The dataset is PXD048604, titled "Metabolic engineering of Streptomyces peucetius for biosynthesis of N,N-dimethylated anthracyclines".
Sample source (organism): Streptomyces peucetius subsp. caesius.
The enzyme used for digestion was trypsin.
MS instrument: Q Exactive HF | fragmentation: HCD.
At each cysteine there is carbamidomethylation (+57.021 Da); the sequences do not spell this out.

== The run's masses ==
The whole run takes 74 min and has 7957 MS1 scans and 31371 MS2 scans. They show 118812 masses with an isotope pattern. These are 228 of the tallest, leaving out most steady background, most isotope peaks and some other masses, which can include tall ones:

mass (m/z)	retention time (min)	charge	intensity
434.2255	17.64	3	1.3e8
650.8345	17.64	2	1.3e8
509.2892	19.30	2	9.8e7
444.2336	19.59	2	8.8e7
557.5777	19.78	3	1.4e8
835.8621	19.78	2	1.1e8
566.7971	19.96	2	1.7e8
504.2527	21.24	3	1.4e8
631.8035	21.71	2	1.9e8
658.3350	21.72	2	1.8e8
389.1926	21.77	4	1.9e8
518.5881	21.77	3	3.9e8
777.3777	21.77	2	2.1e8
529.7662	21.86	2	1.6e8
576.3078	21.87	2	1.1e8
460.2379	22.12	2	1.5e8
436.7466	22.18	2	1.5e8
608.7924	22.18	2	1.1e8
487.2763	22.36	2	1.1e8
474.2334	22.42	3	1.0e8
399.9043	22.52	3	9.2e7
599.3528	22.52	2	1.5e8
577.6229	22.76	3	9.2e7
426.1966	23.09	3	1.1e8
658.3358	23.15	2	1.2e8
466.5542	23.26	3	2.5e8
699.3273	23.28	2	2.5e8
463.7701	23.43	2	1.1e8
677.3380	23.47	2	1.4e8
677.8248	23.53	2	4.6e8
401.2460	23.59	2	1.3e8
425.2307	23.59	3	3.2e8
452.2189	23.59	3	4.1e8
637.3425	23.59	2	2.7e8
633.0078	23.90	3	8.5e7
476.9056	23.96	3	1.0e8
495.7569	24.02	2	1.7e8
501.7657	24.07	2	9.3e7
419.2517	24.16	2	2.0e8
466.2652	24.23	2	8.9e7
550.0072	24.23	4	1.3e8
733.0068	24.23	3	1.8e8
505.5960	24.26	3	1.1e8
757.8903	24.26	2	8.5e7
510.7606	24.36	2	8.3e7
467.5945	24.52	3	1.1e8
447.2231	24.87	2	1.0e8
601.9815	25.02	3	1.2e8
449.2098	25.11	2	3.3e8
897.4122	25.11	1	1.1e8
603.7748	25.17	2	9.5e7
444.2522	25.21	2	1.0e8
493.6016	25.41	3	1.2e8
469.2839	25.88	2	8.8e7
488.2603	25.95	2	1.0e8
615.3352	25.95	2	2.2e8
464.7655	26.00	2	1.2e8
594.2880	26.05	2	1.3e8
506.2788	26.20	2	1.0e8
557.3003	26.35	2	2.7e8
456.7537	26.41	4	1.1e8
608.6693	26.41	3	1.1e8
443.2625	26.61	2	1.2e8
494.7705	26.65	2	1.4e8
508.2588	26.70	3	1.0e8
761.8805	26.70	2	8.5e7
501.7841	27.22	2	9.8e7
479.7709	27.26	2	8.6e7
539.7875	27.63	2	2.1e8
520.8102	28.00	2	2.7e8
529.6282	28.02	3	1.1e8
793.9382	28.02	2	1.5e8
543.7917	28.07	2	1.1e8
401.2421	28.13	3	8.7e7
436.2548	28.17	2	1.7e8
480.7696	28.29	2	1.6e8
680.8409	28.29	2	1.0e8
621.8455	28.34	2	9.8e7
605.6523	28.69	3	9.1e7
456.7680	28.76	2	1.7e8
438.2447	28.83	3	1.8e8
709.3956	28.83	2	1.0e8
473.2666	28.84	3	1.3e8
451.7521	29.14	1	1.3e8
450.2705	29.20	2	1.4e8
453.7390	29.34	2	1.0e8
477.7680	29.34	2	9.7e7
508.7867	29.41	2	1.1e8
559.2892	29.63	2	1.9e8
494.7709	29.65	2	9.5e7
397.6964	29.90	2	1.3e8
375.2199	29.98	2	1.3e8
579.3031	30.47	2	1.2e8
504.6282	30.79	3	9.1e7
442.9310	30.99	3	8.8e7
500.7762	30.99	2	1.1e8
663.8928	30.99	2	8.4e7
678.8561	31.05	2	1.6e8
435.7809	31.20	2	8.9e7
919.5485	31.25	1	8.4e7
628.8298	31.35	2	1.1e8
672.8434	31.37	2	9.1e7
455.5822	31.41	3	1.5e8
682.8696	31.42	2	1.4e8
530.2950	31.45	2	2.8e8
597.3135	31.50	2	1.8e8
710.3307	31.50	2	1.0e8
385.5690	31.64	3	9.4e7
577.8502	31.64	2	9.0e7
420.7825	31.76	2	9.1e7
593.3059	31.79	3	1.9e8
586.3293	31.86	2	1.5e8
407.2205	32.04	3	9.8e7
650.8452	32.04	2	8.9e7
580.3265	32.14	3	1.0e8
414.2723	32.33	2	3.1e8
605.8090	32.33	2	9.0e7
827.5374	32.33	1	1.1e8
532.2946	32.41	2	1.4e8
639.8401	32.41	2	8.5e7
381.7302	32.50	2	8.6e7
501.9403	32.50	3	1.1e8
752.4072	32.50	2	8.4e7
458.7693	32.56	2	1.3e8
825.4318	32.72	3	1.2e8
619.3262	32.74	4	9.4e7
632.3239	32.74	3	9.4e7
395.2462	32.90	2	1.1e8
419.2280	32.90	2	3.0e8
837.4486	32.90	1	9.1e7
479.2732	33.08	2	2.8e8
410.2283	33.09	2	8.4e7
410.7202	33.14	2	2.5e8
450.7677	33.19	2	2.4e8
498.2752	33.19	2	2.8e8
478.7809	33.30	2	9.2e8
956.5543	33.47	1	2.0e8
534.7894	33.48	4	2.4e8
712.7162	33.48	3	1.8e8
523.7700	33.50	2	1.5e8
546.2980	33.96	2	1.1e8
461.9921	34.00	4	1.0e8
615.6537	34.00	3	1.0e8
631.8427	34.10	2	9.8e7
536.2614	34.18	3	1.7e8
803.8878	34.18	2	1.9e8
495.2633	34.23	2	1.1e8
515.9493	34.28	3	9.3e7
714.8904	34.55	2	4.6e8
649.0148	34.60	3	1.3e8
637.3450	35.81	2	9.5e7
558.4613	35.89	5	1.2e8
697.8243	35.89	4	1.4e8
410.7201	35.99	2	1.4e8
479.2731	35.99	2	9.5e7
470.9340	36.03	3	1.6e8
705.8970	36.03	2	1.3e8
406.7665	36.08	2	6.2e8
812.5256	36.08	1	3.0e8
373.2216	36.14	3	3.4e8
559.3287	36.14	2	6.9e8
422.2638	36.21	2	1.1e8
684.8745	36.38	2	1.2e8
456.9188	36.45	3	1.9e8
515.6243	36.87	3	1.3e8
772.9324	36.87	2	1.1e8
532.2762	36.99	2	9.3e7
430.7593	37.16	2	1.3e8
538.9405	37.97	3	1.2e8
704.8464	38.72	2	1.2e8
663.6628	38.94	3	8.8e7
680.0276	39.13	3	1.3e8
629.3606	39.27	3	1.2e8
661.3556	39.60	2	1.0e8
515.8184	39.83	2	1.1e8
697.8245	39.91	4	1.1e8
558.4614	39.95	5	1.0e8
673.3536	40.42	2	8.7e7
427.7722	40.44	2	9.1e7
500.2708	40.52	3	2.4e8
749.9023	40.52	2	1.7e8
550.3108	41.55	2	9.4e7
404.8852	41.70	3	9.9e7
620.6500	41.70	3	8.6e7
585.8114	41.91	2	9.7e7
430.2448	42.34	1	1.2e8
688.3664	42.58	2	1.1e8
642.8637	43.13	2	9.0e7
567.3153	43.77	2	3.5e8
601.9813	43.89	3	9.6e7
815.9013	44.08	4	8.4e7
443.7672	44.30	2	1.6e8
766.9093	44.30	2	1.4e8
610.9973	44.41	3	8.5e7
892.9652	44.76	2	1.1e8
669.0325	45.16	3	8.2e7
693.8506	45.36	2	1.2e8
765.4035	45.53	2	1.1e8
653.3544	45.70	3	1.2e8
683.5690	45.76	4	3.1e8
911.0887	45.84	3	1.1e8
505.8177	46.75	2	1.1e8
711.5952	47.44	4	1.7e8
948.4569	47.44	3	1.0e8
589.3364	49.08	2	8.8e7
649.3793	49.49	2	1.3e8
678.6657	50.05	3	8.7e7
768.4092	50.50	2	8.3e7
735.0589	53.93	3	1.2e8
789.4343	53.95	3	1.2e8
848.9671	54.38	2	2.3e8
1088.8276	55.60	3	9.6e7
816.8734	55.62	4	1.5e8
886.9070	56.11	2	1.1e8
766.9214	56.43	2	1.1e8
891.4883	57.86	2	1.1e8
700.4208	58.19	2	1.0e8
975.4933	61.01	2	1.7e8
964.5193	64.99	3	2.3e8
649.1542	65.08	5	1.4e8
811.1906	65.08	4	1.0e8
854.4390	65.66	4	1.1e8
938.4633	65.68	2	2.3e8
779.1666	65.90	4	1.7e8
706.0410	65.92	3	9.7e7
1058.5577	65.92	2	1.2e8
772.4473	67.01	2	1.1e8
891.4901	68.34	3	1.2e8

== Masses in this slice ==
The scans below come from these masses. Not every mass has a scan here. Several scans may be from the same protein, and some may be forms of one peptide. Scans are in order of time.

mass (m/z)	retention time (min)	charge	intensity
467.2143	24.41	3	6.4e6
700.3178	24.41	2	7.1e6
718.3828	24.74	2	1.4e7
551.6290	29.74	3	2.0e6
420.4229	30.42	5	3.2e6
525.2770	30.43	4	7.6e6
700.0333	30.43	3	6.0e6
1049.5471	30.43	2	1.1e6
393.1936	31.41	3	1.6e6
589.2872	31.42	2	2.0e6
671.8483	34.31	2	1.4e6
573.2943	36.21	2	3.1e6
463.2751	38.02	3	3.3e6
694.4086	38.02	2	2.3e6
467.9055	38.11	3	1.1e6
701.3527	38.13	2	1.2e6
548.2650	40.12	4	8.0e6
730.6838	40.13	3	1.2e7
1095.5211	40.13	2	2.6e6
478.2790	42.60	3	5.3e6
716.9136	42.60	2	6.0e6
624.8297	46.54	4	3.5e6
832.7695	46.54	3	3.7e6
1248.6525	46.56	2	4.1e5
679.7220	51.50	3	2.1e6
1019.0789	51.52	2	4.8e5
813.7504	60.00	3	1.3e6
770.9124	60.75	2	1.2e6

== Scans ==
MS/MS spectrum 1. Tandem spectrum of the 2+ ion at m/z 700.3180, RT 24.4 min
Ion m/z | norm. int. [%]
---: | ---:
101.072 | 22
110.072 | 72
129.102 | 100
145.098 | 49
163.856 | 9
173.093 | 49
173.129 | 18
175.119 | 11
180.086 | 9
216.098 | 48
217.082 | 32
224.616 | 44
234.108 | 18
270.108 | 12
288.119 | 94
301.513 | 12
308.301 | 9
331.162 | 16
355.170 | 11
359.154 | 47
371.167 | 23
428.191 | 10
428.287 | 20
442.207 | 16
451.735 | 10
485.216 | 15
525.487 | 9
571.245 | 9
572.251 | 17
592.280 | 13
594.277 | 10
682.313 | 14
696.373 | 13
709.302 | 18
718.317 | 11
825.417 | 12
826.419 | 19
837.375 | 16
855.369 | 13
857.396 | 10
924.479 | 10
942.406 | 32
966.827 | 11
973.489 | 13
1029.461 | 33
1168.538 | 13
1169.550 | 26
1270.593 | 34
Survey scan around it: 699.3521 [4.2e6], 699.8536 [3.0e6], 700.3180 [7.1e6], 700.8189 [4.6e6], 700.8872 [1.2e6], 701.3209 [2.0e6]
Labelled peaks: 234.108 y2 +QS; 371.167 y3 +H; 442.207 y4 +A; 571.245 y5 +E; 718.317 y6 +F; 855.369 y7 +H; 428.191 y7^2+; 942.406 y8 +S; 173.093 b2 +TA; 288.119 b3 +D; 359.154 b4 +A; 682.313 b7 +VSH; 1029.461 b10 +FEA; 216.098 y2-H2O; 217.082 y2-NH3; 837.375 y7-H2O; 270.108 b3-H2O; 145.098 a2; 331.162 a4; 485.216 int HFEA; 101.072 imm Q; 110.072 imm H
Interpretation: TADAVSHFEAHQS, 99%

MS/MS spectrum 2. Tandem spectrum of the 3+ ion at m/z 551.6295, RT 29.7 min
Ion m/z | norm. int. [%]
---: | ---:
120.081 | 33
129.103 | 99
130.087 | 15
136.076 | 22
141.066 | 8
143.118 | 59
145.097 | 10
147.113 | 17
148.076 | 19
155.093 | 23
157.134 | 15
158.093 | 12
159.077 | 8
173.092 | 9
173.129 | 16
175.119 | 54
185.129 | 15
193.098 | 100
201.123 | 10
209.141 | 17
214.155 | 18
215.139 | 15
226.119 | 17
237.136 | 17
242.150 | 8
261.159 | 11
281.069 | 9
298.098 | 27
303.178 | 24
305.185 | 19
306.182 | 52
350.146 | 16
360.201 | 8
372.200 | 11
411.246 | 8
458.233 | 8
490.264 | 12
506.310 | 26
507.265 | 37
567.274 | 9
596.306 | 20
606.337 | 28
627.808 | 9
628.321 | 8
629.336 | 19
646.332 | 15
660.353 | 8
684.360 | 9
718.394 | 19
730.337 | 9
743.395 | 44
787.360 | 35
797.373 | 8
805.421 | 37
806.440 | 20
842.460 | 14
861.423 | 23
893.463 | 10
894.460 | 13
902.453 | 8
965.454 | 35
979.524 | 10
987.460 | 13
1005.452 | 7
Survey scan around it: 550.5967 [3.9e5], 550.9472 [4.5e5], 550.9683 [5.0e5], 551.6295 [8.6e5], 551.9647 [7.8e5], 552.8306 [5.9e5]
Labelled peaks: nothing assigned
Interpretation: not identified

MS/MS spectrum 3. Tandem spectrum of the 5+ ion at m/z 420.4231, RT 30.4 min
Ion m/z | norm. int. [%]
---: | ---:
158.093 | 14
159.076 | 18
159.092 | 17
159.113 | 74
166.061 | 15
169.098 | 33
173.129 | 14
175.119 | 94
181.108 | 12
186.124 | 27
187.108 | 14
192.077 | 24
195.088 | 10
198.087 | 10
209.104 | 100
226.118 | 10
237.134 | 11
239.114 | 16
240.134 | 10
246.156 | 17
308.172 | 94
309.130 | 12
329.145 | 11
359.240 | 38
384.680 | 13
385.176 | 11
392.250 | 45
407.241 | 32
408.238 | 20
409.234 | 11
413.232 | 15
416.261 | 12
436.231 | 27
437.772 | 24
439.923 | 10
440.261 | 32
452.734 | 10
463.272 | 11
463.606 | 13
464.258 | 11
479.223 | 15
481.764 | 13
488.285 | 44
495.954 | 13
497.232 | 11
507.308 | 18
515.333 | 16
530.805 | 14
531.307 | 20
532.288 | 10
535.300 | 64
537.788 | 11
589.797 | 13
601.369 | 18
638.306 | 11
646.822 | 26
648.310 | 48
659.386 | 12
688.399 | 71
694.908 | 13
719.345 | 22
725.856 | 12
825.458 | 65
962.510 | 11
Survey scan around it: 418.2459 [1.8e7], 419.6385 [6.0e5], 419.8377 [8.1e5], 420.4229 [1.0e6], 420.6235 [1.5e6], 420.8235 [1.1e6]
Labelled peaks: 175.119 y1 +R; 246.156 y2 +A; 359.240 y3 +L; 488.285 y4 +E; 601.369 y5 +I; 688.399 y6 +S; 825.458 y7 +H; 413.232 y7^2+; 962.510 y8 +H; 481.764 y8^2+; 532.288 y9^2+ +T; 589.797 y10^2+ +D; 646.822 y11^2+ +N; 725.856 y13^2+ +GT; 209.104 b2 +AH; 308.172 b3 +V; 407.241 b4 +V; 535.300 b6 +AG; 158.093 y1-NH3; 638.306 y11-NH3^2+; 181.108 a2; 159.076 int GT; 237.134 int HV; 239.114 int TH
Interpretation: AHVVAGIGTNDTHHSIELAR, 99%

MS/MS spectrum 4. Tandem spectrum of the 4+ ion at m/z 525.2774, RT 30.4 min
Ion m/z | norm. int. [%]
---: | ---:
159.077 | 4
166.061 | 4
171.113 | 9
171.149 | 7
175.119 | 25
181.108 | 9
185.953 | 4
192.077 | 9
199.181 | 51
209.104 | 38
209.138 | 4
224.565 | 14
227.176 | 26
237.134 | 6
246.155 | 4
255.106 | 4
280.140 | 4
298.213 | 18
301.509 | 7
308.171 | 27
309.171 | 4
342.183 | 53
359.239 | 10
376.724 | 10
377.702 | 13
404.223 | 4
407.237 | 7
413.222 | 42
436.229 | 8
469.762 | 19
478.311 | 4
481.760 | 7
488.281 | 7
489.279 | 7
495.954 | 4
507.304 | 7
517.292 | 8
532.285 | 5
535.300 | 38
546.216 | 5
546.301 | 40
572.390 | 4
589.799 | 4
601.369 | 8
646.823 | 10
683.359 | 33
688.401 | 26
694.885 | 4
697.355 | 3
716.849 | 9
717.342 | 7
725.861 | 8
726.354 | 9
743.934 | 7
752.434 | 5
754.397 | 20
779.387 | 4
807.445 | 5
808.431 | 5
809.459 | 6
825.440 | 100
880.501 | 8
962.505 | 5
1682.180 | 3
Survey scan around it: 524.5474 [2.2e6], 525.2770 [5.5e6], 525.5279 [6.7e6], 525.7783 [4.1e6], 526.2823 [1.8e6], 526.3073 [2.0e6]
The same neutral mass as scan 3, at another charge and at about the same time. The peaks in common include scan 3's y5, y6, y8, y8^2+, y9^2+, y10^2+, y11^2+ and y13^2+.
Labelled peaks: 175.119 y1 +R; 246.155 y2 +A; 359.239 y3 +L; 488.281 y4 +E; 601.369 y5 +I; 688.401 y6 +S; 962.505 y8 +HH; 481.760 y8^2+; 532.285 y9^2+ +T; 589.799 y10^2+ +D; 646.823 y11^2+ +N; 697.355 y12^2+ +T; 725.861 y13^2+ +G; 209.104 b2 +AH; 308.171 b3 +V; 407.237 b4 +V; 535.300 b6 +AG; 807.445 y7-H2O; 808.431 y7-NH3; 404.223 y7-H2O^2+; 716.849 y13-H2O^2+; 717.342 y13-NH3^2+; 517.292 b6-H2O; 181.108 a2; 507.304 a6
Interpretation: AHVVAGIGTNDTHHSIELAR, 99%

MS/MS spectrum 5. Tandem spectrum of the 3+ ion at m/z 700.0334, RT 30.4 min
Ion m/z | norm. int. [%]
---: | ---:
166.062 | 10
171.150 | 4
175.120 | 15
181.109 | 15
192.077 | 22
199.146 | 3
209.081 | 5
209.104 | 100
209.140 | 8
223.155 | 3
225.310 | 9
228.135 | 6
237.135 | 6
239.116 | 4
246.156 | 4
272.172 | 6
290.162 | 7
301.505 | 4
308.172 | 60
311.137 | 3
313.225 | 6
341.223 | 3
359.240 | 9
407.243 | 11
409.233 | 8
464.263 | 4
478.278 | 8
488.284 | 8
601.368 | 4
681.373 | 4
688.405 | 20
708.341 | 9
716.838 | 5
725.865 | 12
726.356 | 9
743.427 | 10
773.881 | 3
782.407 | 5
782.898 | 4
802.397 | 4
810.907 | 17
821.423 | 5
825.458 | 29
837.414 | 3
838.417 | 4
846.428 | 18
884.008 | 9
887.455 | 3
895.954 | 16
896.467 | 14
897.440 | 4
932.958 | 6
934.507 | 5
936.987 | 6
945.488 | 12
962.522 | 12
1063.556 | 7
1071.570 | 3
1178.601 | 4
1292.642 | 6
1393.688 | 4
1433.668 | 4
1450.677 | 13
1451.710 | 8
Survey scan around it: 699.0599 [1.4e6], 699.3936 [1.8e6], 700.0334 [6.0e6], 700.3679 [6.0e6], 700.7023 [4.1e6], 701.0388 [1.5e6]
Same neutral mass as scan 3, in a different charge state and at about the same time. Recurring here: that scan's y2, y3, y4, y5, y6, y7, y8 and y13^2+.
Labelled peaks: 175.120 y1 +R; 246.156 y2 +A; 359.240 y3 +L; 488.284 y4 +E; 601.368 y5 +I; 688.405 y6 +S; 825.458 y7 +H; 962.522 y8 +H; 1063.556 y9 +T; 1178.601 y10 +D; 1292.642 y11 +N; 1393.688 y12 +T; 1450.677 y13 +G; 725.865 y13^2+; 782.407 y14^2+ +I; 810.907 y15^2+ +G; 846.428 y16^2+ +A; 895.954 y17^2+ +V; 945.488 y18^2+ +V; 209.104 b2 +AH; 308.172 b3 +V; 407.243 b4 +V; 478.278 b5 +A; 1433.668 y13-NH3; 716.838 y13-H2O^2+; 773.881 y14-NH3^2+; 802.397 y15-NH3^2+; 837.414 y16-H2O^2+; 887.455 y17-NH3^2+; 936.987 y18-NH3^2+; 290.162 b3-H2O; 181.109 a2; 171.150 int VV-CO; 199.146 int VV; 209.140 int HV-CO; 228.135 int VAG; 237.135 int HV; 239.116 int TH
Interpretation: AHVVAGIGTNDTHHSIELAR, 99%

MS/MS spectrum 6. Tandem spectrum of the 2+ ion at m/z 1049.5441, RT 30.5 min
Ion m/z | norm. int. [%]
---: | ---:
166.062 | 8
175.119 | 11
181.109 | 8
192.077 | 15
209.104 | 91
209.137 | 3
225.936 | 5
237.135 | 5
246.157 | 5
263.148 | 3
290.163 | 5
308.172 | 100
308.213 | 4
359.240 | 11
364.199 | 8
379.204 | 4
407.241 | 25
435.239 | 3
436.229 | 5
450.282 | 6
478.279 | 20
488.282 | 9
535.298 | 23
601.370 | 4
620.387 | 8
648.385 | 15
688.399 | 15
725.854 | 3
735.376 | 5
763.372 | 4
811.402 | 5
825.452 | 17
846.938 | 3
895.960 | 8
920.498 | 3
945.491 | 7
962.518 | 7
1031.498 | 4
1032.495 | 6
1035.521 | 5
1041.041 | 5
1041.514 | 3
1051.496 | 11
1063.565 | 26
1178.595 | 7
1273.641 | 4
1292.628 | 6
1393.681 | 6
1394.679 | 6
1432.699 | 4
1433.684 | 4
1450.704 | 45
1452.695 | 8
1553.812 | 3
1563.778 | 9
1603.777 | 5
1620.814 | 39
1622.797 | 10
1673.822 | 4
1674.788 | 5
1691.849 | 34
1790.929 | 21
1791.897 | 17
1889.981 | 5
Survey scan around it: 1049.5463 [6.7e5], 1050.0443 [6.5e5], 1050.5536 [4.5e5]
The same neutral mass as scan 5, in a different charge state and at about the same time. Recurring here: scan 5's y9, y10, y11, y12, y13, y13^2+, y17^2+ and y18^2+.
Labelled peaks: 175.119 y1 +R; 246.157 y2 +A; 359.240 y3 +L; 488.282 y4 +E; 601.370 y5 +I; 688.399 y6 +S; 825.452 y7 +H; 962.518 y8 +H; 1063.565 y9 +T; 1178.595 y10 +D; 1292.628 y11 +N; 1393.681 y12 +T; 1450.704 y13 +G; 725.854 y13^2+; 1563.778 y14 +I; 1620.814 y15 +G; 1691.849 y16 +A; 1790.929 y17 +V; 895.960 y17^2+; 1889.981 y18 +V; 945.491 y18^2+; 209.104 b2 +AH; 308.172 b3 +V; 407.241 b4 +V; 478.279 b5 +A; 535.298 b6 +G; 648.385 b7 +I; 920.498 b10 +GTN; 1035.521 b11 +D; 1273.641 b13 +TH; 1432.699 y13-H2O; 1433.684 y13-NH3; 1603.777 y15-NH3; 1673.822 y16-H2O; 290.163 b3-H2O; 181.109 a2; 450.282 a5; 620.387 a7; 1041.041 precursor-NH3^2+; 237.135 int HV; 1394.679 y12 isotope
Interpretation: AHVVAGIGTNDTHHSIELAR, 99%

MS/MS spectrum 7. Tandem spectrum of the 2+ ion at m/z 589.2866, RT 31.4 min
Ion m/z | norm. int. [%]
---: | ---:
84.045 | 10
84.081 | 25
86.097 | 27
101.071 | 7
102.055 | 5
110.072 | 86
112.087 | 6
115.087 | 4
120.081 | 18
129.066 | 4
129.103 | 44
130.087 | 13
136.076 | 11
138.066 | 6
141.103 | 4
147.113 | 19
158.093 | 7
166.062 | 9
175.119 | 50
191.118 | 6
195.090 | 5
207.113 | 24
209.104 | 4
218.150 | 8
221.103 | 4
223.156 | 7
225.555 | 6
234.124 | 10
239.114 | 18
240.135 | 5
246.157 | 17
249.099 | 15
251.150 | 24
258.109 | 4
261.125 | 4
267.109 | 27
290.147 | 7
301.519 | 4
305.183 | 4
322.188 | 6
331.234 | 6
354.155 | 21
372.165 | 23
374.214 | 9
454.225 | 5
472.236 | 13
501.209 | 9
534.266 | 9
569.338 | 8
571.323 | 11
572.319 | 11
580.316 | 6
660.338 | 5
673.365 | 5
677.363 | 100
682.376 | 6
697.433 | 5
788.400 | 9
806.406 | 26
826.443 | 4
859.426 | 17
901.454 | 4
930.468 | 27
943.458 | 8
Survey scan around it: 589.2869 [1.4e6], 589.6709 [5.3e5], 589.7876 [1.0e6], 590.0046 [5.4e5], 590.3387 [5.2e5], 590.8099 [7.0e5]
Labelled peaks: 175.119 y1 +R; 677.363 y5; 806.406 y6 +E; 943.458 y7 +H; 472.236 y7^2+; 372.165 b3 +SFH; 501.209 b4 +E; 158.093 y1-NH3; 660.338 y5-NH3; 788.400 y6-H2O; 354.155 b3-H2O; 207.113 a2; 239.114 int HE-CO; 249.099 int HE-H2O; 261.125 int PY; 267.109 int HE; 84.045 imm E-H2O; 86.097 imm L/I; 102.055 imm E; 110.072 imm H; 112.087 imm R-NH3; 120.081 imm F; 136.076 imm Y
Interpretation: SFHEPYLER, 99%
Probable second peptide in the scan: RAVIEKPFGHDLVSAK, charge 3, m/z 589.67; its peaks: 147.113 y1; 218.150 y2; 305.183 y3; 569.338 b5; 697.433 b6; 826.443 y8

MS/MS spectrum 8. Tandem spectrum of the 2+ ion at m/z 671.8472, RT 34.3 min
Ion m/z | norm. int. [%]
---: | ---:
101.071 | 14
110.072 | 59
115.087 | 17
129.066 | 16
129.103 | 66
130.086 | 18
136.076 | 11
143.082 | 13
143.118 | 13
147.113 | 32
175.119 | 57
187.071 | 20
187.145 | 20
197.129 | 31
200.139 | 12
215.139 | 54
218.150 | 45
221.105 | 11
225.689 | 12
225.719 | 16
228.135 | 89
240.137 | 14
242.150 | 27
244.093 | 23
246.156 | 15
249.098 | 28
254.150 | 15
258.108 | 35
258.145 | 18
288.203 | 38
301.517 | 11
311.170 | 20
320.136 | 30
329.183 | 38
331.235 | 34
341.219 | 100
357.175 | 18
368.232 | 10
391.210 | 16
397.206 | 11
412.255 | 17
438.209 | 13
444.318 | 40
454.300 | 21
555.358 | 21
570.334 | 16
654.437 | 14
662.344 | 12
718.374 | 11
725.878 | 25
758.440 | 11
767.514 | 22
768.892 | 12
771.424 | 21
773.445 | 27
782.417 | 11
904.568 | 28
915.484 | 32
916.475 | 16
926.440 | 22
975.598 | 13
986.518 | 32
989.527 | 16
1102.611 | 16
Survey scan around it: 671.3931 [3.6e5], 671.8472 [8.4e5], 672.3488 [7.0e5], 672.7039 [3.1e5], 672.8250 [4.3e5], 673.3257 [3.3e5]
Labelled peaks: 147.113 y1 +K; 771.424 y7; 915.484 y9 +GS; 986.518 y10 +A; 187.071 b2 +AN[Deamidated]; 244.093 b3 +G; 357.175 b4 +L; 129.103 y1-H2O; 130.086 y1-NH3; 258.145 y2-H2O; 329.183 a4
Interpretation: AN[Deamidated]GLAGSPAEVVEK, 85% or something unlisted, 15%

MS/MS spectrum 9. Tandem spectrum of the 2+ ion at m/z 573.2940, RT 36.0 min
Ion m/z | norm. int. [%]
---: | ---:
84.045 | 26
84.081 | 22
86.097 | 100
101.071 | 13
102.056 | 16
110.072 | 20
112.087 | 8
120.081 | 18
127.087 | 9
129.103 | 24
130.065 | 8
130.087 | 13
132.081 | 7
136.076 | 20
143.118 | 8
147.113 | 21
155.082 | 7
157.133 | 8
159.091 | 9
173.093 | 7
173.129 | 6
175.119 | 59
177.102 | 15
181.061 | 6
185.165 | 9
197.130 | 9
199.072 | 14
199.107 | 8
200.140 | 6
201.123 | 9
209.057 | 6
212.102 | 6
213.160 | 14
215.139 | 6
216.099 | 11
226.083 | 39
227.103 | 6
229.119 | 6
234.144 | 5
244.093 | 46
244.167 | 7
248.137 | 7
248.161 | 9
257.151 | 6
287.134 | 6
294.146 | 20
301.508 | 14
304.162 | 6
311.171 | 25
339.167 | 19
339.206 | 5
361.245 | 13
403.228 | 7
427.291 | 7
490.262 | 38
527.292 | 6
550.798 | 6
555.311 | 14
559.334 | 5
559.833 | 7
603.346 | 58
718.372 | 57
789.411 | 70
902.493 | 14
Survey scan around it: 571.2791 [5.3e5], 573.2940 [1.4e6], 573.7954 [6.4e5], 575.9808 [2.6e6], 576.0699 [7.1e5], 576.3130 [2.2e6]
Labelled peaks: 175.119 y1 +R; 304.162 y2 +E; 403.228 y3 +V; 490.262 y4 +S; 603.346 y5 +L; 718.372 y6 +D; 789.411 y7 +A; 902.493 y8 +I; 244.093 b2 +EN; 287.134 y2-NH3; 226.083 b2-H2O; 339.167 b3-H2O; 102.056 a1; 216.099 a2; 173.129 int LS-CO; 201.123 int LS; 229.119 int DL; 84.045 imm E-H2O; 86.097 imm L/I; 112.087 imm R-NH3
Interpretation: ENIADLSVER, 99%

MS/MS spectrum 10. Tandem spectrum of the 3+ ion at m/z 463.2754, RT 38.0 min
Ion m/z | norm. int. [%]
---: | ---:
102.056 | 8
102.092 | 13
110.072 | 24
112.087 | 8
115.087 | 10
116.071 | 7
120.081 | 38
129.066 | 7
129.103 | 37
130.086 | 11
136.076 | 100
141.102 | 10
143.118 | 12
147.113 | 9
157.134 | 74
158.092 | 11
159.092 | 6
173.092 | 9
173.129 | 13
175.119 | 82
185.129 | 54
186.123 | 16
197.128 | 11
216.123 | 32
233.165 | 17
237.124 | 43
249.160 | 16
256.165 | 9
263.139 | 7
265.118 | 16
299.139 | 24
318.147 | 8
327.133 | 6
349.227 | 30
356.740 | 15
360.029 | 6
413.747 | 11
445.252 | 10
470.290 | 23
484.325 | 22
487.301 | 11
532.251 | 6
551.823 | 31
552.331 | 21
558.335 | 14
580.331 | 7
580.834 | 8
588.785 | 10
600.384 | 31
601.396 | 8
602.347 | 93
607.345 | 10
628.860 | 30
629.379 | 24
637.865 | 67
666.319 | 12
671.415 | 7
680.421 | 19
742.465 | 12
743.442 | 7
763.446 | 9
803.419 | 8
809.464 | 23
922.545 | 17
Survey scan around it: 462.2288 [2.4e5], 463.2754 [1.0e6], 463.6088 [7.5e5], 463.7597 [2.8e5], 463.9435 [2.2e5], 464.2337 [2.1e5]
Labelled peaks: 175.119 y1 +R; 484.325 y4 +PVL; 349.227 y6^2+ +GR; 413.747 y7^2+ +E; 470.290 y8^2+ +L; 551.823 y9^2+ +Y; 602.347 y10^2+ +T; 637.865 y11^2+ +A; 185.129 b2 +IA; 158.092 y1-NH3; 680.421 y6-NH3; 809.464 y7-NH3; 922.545 y8-NH3; 628.860 y11-H2O^2+; 157.134 a2; 173.092 int AT; 197.128 int PV; 237.124 int TY-CO; 265.118 int TY; 102.056 imm E; 112.087 imm R-NH3; 136.076 imm Y
Interpretation: IATYLEGRPVLR, 99%

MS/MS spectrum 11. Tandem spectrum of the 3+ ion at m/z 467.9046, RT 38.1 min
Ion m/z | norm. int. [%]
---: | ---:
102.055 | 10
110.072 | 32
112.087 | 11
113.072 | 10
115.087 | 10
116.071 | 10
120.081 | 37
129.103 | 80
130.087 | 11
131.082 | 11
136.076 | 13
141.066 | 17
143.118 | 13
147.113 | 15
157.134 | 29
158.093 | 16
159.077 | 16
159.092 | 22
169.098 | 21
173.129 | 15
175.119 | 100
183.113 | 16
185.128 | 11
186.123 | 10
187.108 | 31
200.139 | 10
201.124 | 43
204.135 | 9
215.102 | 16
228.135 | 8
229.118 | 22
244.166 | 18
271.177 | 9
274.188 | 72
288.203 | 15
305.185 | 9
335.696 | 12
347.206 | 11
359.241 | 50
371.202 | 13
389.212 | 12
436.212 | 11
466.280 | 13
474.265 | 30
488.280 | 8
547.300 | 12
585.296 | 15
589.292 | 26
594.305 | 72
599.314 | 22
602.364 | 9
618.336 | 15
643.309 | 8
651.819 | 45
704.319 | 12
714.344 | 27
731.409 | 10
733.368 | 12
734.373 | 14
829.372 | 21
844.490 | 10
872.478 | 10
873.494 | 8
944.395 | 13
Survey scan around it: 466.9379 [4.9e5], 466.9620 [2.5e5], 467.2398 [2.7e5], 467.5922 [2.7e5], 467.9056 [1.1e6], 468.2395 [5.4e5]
Labelled peaks: 175.119 y1 +R; 288.203 y2 +L; 359.241 y3 +A; 474.265 y4 +D; 589.292 y5 +D; 704.319 y6 +D; 594.305 y10^2+; 651.819 y11^2+ +D; 215.102 b2 +VD; 585.296 b5 +VRD; 158.093 y1-NH3; 271.177 y2-NH3; 643.309 y11-NH3^2+; 187.108 a2; 371.202 int DVR; 112.087 imm R-NH3
Interpretation: VDVRDLDDDALR, 99%

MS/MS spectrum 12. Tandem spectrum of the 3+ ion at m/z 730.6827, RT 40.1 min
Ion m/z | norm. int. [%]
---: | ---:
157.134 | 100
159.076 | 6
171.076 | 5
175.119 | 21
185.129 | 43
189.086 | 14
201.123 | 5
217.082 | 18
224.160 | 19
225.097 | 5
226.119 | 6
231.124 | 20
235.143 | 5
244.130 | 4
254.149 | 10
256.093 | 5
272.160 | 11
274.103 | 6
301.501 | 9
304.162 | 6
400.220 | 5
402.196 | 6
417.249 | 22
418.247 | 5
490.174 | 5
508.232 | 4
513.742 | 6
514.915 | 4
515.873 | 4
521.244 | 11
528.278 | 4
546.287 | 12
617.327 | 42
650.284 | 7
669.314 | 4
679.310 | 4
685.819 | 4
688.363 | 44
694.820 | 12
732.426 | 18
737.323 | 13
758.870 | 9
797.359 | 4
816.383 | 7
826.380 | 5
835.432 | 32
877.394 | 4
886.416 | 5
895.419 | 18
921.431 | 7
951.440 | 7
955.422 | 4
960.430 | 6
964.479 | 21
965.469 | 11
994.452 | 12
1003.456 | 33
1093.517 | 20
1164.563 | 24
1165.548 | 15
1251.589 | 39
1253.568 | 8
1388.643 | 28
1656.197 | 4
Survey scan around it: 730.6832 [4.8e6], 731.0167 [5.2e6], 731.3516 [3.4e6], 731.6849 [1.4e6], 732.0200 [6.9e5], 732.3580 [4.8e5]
Labelled peaks: 175.119 y1 +R; 304.162 y2 +E; 417.249 y3 +L; 546.287 y4 +E; 617.327 y5 +A; 688.363 y6 +A; 835.432 y7 +F; 964.479 y8 +E; 1093.517 y9 +E; 1164.563 y10 +A; 1251.589 y11 +S; 1388.643 y12 +H; 694.820 y12^2+; 758.870 y13^2+ +K; 816.383 y14^2+ +D; 895.419 y16^2+ +GT; 1003.456 y18^2+ +SE; 185.129 b2 +AL; 272.160 b3 +S; 513.742 b10^2+; 400.220 y3-NH3; 528.278 y4-H2O; 685.819 y12-H2O^2+; 886.416 y16-H2O^2+; 951.440 y17-NH3^2+; 994.452 y18-H2O^2+; 254.149 b3-H2O; 921.431 b9-H2O; 669.314 b13-H2O^2+; 157.134 a2; 159.076 int GT; 189.086 int SE-CO; 201.123 int LS; 217.082 int SE; 225.097 int HS; 244.130 int DK; 256.093 int SEG-H2O; 274.103 int SEG; 402.196 int GTDK
Interpretation: ALSEGTDKHSAEEFAAELER, 99%

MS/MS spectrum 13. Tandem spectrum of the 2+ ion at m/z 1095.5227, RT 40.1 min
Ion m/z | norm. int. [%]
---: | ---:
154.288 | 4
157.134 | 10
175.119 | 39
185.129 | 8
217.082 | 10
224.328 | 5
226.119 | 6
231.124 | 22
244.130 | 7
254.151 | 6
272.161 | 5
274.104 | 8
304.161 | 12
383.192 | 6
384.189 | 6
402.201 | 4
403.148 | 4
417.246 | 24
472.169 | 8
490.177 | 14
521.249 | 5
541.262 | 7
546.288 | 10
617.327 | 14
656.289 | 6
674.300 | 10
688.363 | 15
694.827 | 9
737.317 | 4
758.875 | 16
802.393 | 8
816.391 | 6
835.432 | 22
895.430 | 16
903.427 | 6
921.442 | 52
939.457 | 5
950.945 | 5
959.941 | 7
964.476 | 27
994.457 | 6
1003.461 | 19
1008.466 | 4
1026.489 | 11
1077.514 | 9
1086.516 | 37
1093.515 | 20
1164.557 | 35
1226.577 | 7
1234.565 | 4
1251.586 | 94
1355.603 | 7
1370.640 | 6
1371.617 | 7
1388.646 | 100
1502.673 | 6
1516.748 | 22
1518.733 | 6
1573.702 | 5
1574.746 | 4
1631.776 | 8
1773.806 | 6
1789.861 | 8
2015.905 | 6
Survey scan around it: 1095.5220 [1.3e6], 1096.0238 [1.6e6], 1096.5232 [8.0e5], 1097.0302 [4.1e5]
The same neutral mass as scan 12, at another charge and at about the same time. Shared peaks include that scan's y10, y11, y12, y12^2+, y13^2+, y14^2+, y16^2+ and y18^2+.
Labelled peaks: 175.119 y1 +R; 304.161 y2 +E; 417.246 y3 +L; 546.288 y4 +E; 617.327 y5 +A; 688.363 y6 +A; 835.432 y7 +F; 964.476 y8 +E; 1093.515 y9 +E; 1164.557 y10 +A; 1251.586 y11 +S; 1388.646 y12 +H; 694.827 y12^2+; 1516.748 y13 +K; 758.875 y13^2+; 1631.776 y14 +D; 816.391 y14^2+; 895.430 y16^2+ +GT; 959.941 y17^2+ +E; 1003.461 y18^2+ +S; 185.129 b2 +AL; 272.161 b3 +S; 674.300 b7; 802.393 b8 +K; 939.457 b9 +H; 1026.489 b10 +S; 1226.577 b12 +AE; 1355.603 b13 +E; 1502.673 b14 +F; 1573.702 b15 +A; 1773.806 b17 +AE; 2015.905 b19 +LE; 1008.466 b19^2+; 1234.565 y11-NH3; 1370.640 y12-H2O; 1371.617 y12-NH3; 950.945 y17-H2O^2+; 994.457 y18-H2O^2+; 254.151 b3-H2O; 383.192 b4-H2O; 541.262 b6-H2O; 656.289 b7-H2O; 921.442 b9-H2O; 157.134 a2; 1086.516 precursor-H2O^2+; 217.082 int SE; 244.130 int DK; 274.104 int SEG; 402.201 int GTDK; 403.148 int EGTD
Interpretation: ALSEGTDKHSAEEFAAELER, 99%

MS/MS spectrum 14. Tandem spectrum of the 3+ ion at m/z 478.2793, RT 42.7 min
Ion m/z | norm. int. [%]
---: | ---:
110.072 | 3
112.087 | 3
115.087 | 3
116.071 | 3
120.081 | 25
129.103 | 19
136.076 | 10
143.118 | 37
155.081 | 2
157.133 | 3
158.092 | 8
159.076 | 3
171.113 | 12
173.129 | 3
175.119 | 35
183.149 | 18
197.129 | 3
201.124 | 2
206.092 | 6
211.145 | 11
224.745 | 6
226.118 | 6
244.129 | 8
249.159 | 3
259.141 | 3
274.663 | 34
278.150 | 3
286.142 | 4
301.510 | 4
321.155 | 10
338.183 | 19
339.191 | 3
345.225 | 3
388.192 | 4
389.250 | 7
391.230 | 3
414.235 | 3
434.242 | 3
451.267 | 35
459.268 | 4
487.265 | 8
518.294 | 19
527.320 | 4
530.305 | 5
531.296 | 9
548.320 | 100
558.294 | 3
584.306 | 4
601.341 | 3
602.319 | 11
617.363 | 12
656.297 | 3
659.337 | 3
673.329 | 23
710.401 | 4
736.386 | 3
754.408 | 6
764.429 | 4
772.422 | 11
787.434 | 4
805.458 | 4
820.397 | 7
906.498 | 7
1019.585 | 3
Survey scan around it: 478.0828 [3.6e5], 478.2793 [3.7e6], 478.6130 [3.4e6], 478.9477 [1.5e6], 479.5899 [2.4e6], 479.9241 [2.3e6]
Labelled peaks: 175.119 y1 +R; 338.183 y2 +Y; 451.267 y3 +L; 548.320 y4 +P; 274.663 y4^2+; 805.458 y7 +GSL; 906.498 y8 +T; 1019.585 y9 +I; 171.113 b2 +AV; 286.142 b3 +D; 414.235 b4 +K; 527.320 b5 +I; 772.422 b8 +TGS; 158.092 y1-NH3; 321.155 y2-NH3; 434.242 y3-NH3; 531.296 y4-NH3; 754.408 b8-H2O; 143.118 a2; 159.076 int TG; 173.129 int SL-CO; 183.149 int LP-CO; 201.124 int SL; 211.145 int LP; 244.129 int DK; 112.087 imm R-NH3; 136.076 imm Y
Interpretation: AVDKITGSLPLYR, 99%

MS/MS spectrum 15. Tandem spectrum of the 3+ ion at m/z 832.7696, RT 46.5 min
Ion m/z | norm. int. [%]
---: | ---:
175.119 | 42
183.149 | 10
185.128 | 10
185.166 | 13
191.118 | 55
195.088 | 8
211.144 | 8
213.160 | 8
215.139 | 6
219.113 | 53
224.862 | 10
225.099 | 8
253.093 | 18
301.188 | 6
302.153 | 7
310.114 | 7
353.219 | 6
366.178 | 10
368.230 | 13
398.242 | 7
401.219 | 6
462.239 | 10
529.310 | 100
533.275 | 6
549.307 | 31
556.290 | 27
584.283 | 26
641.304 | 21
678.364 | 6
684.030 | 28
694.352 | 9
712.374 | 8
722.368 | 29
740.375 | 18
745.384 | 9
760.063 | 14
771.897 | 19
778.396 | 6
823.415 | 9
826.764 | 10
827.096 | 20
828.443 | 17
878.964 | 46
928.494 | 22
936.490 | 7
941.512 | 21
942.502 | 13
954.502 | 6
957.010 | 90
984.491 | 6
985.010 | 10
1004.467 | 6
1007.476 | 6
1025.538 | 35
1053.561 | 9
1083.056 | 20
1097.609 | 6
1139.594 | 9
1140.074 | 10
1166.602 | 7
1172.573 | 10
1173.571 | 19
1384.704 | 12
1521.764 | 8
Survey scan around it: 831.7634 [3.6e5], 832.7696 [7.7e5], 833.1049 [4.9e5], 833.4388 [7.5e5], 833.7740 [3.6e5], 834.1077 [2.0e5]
Labelled peaks: 175.119 y1 +R; 529.310 y5; 745.384 y7 +TD; 941.512 y9 +PV; 1097.609 y10 +R; 549.307 y10^2+; 722.368 y14^2+; 771.897 y15^2+ +V; 828.443 y16^2+ +L; 878.964 y17^2+ +T; 928.494 y18^2+ +V; 957.010 y19^2+ +G; 1025.538 y20^2+ +H; 1083.056 y21^2+ +D; 1139.594 y22^2+ +L; 760.063 y22^3+; 219.113 b2 +AF; 584.283 b5 +LDH; 641.304 b6 +G; 740.375 b7 +V; 954.502 b9 +TL; 778.396 b15^2+; 984.491 b19^2+; 368.230 y3-NH3; 823.415 b8-H2O; 936.490 b9-H2O; 191.118 a2; 556.290 a5; 712.374 a7; 826.764 precursor-H2O^3+; 827.096 precursor-NH3^3+; 183.149 int PL-CO; 185.166 int LV-CO; 195.088 int HG; 211.144 int PL; 213.160 int LV; 215.139 int TL; 225.099 int DH-CO; 253.093 int DH; 310.114 int DHG; 366.178 int LDH
Interpretation: AFLDHGVTLVGSSDRPVTDGSPLR, 99%

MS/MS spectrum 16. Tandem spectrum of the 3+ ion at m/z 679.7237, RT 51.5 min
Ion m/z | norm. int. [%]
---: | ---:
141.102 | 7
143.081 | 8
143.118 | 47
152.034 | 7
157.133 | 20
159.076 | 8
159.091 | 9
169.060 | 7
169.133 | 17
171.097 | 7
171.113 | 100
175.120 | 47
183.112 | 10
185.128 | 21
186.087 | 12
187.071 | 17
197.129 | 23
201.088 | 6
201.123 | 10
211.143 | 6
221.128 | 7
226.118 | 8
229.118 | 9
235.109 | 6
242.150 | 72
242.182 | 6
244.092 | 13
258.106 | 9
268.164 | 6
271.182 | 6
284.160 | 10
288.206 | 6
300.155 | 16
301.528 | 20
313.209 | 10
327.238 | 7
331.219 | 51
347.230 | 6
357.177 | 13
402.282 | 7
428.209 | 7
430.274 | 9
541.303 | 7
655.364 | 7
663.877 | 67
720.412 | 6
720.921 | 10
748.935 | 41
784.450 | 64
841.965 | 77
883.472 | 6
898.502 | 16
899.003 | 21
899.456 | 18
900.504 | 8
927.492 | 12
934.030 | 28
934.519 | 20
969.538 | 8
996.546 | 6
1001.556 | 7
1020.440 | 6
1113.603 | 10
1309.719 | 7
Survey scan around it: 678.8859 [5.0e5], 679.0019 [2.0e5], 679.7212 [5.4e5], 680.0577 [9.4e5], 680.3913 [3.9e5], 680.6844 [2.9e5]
Labelled peaks: 175.120 y1 +R; 331.219 y2 +R; 663.877 y12^2+; 720.412 y13^2+ +L; 748.935 y14^2+ +G; 784.450 y15^2+ +A; 841.965 y16^2+ +D; 898.502 y17^2+ +L; 934.030 y18^2+ +A; 969.538 y19^2+ +A; 171.113 b2 +VA; 242.150 b3 +A; 541.303 b6 +LDA; 313.209 y2-H2O; 927.492 y8-NH3; 1113.603 y10-NH3; 1309.719 y12-NH3; 655.364 y12-NH3^2+; 143.118 a2; 143.081 int AA; 157.133 int AL-CO; 159.076 int TG; 169.133 int PV-CO; 183.112 int VT-H2O; 185.128 int AL; 187.071 int DA; 197.129 int PV; 201.123 int VT; 211.143 int LP; 229.118 int LD; 244.092 int DAG; 268.164 int GLP; 284.160 int PVS; 300.155 int ALD; 357.177 int QID; 720.921 y13^2+ isotope; 899.003 y17^2+ isotope
Interpretation: VAALDAGLPVSVTGVQIDRR, 99%

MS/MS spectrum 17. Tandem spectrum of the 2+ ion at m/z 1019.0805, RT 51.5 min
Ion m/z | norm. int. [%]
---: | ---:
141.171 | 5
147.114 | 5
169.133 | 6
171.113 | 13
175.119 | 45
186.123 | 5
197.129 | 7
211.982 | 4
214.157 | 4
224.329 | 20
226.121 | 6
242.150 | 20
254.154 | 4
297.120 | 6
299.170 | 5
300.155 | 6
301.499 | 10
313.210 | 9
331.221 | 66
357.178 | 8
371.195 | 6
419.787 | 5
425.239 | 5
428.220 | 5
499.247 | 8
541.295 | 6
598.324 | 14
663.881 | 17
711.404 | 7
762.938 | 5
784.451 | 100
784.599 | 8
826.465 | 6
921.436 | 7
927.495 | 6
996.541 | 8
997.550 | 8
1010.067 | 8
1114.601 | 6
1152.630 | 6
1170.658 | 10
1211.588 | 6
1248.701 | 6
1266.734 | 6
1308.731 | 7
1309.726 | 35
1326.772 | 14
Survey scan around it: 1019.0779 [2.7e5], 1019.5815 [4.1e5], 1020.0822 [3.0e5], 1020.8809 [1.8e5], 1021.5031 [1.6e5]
Same neutral mass as scan 16, in a different charge state and at about the same time. The peaks in common include that scan's b2, b3, b6, y1, y2, y12^2+ and y15^2+.
Labelled peaks: 175.119 y1 +R; 331.221 y2 +R; 663.881 y12^2+; 784.451 y15^2+ +AGL; 171.113 b2 +VA; 242.150 b3 +A; 541.295 b6 +LDA; 598.324 b7 +G; 711.404 b8 +L; 313.210 y2-H2O; 927.495 y8-NH3; 1308.731 y12-H2O; 1309.726 y12-NH3; 214.157 a3; 1010.067 precursor-H2O^2+; 169.133 int PV-CO; 197.129 int PV; 300.155 int ALD; 357.178 int QID; 371.195 int AALD
Interpretation: VAALDAGLPVSVTGVQIDRR, 90%

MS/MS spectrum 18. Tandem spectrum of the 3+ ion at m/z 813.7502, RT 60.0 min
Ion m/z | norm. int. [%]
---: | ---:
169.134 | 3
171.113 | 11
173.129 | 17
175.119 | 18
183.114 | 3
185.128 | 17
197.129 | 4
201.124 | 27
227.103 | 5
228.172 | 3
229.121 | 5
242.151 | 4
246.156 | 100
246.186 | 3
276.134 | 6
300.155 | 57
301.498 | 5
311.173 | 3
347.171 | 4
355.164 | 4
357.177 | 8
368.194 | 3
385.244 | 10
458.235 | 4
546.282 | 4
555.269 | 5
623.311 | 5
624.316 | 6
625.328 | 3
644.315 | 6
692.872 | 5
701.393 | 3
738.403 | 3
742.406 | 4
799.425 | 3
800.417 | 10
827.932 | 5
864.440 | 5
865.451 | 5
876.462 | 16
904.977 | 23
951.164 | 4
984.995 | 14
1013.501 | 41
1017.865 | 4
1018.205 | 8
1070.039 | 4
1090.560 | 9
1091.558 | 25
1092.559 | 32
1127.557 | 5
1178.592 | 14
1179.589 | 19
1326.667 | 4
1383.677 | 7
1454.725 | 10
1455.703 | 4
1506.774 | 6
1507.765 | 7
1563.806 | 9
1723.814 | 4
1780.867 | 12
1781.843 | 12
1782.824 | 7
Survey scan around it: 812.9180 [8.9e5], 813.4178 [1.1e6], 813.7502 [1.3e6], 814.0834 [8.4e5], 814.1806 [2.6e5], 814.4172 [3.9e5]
Labelled peaks: 175.119 y1 +R; 246.156 y2 +A; 458.235 y4 +PD; 644.315 y5 +W; 800.417 y6 +R; 692.872 y12^2+; 742.406 y13^2+ +V; 799.425 y14^2+ +N; 827.932 y15^2+ +G; 876.462 y16^2+ +P; 904.977 y17^2+ +G; 984.995 y18^2+ +C; 1013.501 y19^2+ +G; 1070.039 y20^2+ +I; 1127.557 y21^2+ +D; 185.128 b2 +IA; 300.155 b3 +D; 1506.774 b16-NH3; 171.113 int IG; 173.129 int VT-CO; 183.114 int VT-H2O; 201.124 int VT; 229.121 int DI; 357.177 int ADIG; 368.194 int PGNV; 385.244 int VTAL; 555.269 int DRWP; 1507.765 b16-NH3 isotope
Interpretation: IADIGCGPGNVTALLADRWPDAR picked at isotope +1, 99%

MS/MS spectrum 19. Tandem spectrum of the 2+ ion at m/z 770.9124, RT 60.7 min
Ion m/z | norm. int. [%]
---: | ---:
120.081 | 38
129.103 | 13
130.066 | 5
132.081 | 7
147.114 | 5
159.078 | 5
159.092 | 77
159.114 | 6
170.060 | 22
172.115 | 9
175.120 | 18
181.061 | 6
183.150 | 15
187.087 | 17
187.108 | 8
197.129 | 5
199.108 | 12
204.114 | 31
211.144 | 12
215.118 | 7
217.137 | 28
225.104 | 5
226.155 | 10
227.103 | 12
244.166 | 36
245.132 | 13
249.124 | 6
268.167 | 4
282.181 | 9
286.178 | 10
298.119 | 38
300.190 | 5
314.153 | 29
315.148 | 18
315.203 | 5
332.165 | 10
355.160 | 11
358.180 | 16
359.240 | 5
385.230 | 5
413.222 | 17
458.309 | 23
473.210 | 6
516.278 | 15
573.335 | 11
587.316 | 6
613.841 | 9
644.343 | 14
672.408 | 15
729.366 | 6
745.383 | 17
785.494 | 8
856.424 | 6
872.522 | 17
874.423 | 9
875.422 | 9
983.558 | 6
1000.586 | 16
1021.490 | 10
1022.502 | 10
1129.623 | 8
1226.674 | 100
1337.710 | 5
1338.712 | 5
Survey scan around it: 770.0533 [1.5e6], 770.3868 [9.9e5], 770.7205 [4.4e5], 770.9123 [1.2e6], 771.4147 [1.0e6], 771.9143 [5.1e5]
Labelled peaks: 175.120 y1 +R; 359.240 y3 +LA; 458.309 y4 +V; 573.335 y5 +D; 672.408 y6 +V; 785.494 y7 +L; 872.522 y8 +S; 1000.586 y9 +Q; 1129.623 y10 +E; 1226.674 y11 +P; 613.841 y11^2+; 315.148 b2 +WQ; 983.558 y9-NH3; 1337.710 y12-NH3; 298.119 b2-NH3; 282.181 int SLV-H2O; 300.190 int SLV; 355.160 int QPE; 159.092 imm W; 1338.712 y12-NH3 isotope
Interpretation: WQPEQSLVDVLAR, 99%

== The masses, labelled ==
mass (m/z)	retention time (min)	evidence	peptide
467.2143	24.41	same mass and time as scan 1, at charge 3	TADAVSHFEAHQS
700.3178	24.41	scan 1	TADAVSHFEAHQS
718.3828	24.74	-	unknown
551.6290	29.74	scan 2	unknown
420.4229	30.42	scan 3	AHVVAGIGTNDTHHSIELAR
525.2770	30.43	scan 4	AHVVAGIGTNDTHHSIELAR
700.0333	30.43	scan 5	AHVVAGIGTNDTHHSIELAR
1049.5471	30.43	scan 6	AHVVAGIGTNDTHHSIELAR
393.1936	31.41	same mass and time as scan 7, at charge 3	SFHEPYLER
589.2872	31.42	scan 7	SFHEPYLER
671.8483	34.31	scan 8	AN[Deamidated]GLAGSPAEVVEK
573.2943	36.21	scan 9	ENIADLSVER
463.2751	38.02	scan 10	IATYLEGRPVLR
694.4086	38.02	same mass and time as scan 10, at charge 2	IATYLEGRPVLR
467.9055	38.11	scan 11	VDVRDLDDDALR
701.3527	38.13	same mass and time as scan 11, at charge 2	VDVRDLDDDALR
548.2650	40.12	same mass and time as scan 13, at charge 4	ALSEGTDKHSAEEFAAELER
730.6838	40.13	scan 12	ALSEGTDKHSAEEFAAELER
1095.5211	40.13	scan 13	ALSEGTDKHSAEEFAAELER
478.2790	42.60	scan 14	AVDKITGSLPLYR
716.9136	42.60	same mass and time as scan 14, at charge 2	AVDKITGSLPLYR
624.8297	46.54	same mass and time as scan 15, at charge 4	AFLDHGVTLVGSSDRPVTDGSPLR
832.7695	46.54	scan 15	AFLDHGVTLVGSSDRPVTDGSPLR
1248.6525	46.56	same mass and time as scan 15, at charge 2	AFLDHGVTLVGSSDRPVTDGSPLR
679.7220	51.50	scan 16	VAALDAGLPVSVTGVQIDRR
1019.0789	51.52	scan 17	VAALDAGLPVSVTGVQIDRR
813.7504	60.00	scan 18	IADIGCGPGNVTALLADRWPDAR picked at isotope +1
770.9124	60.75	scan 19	WQPEQSLVDVLAR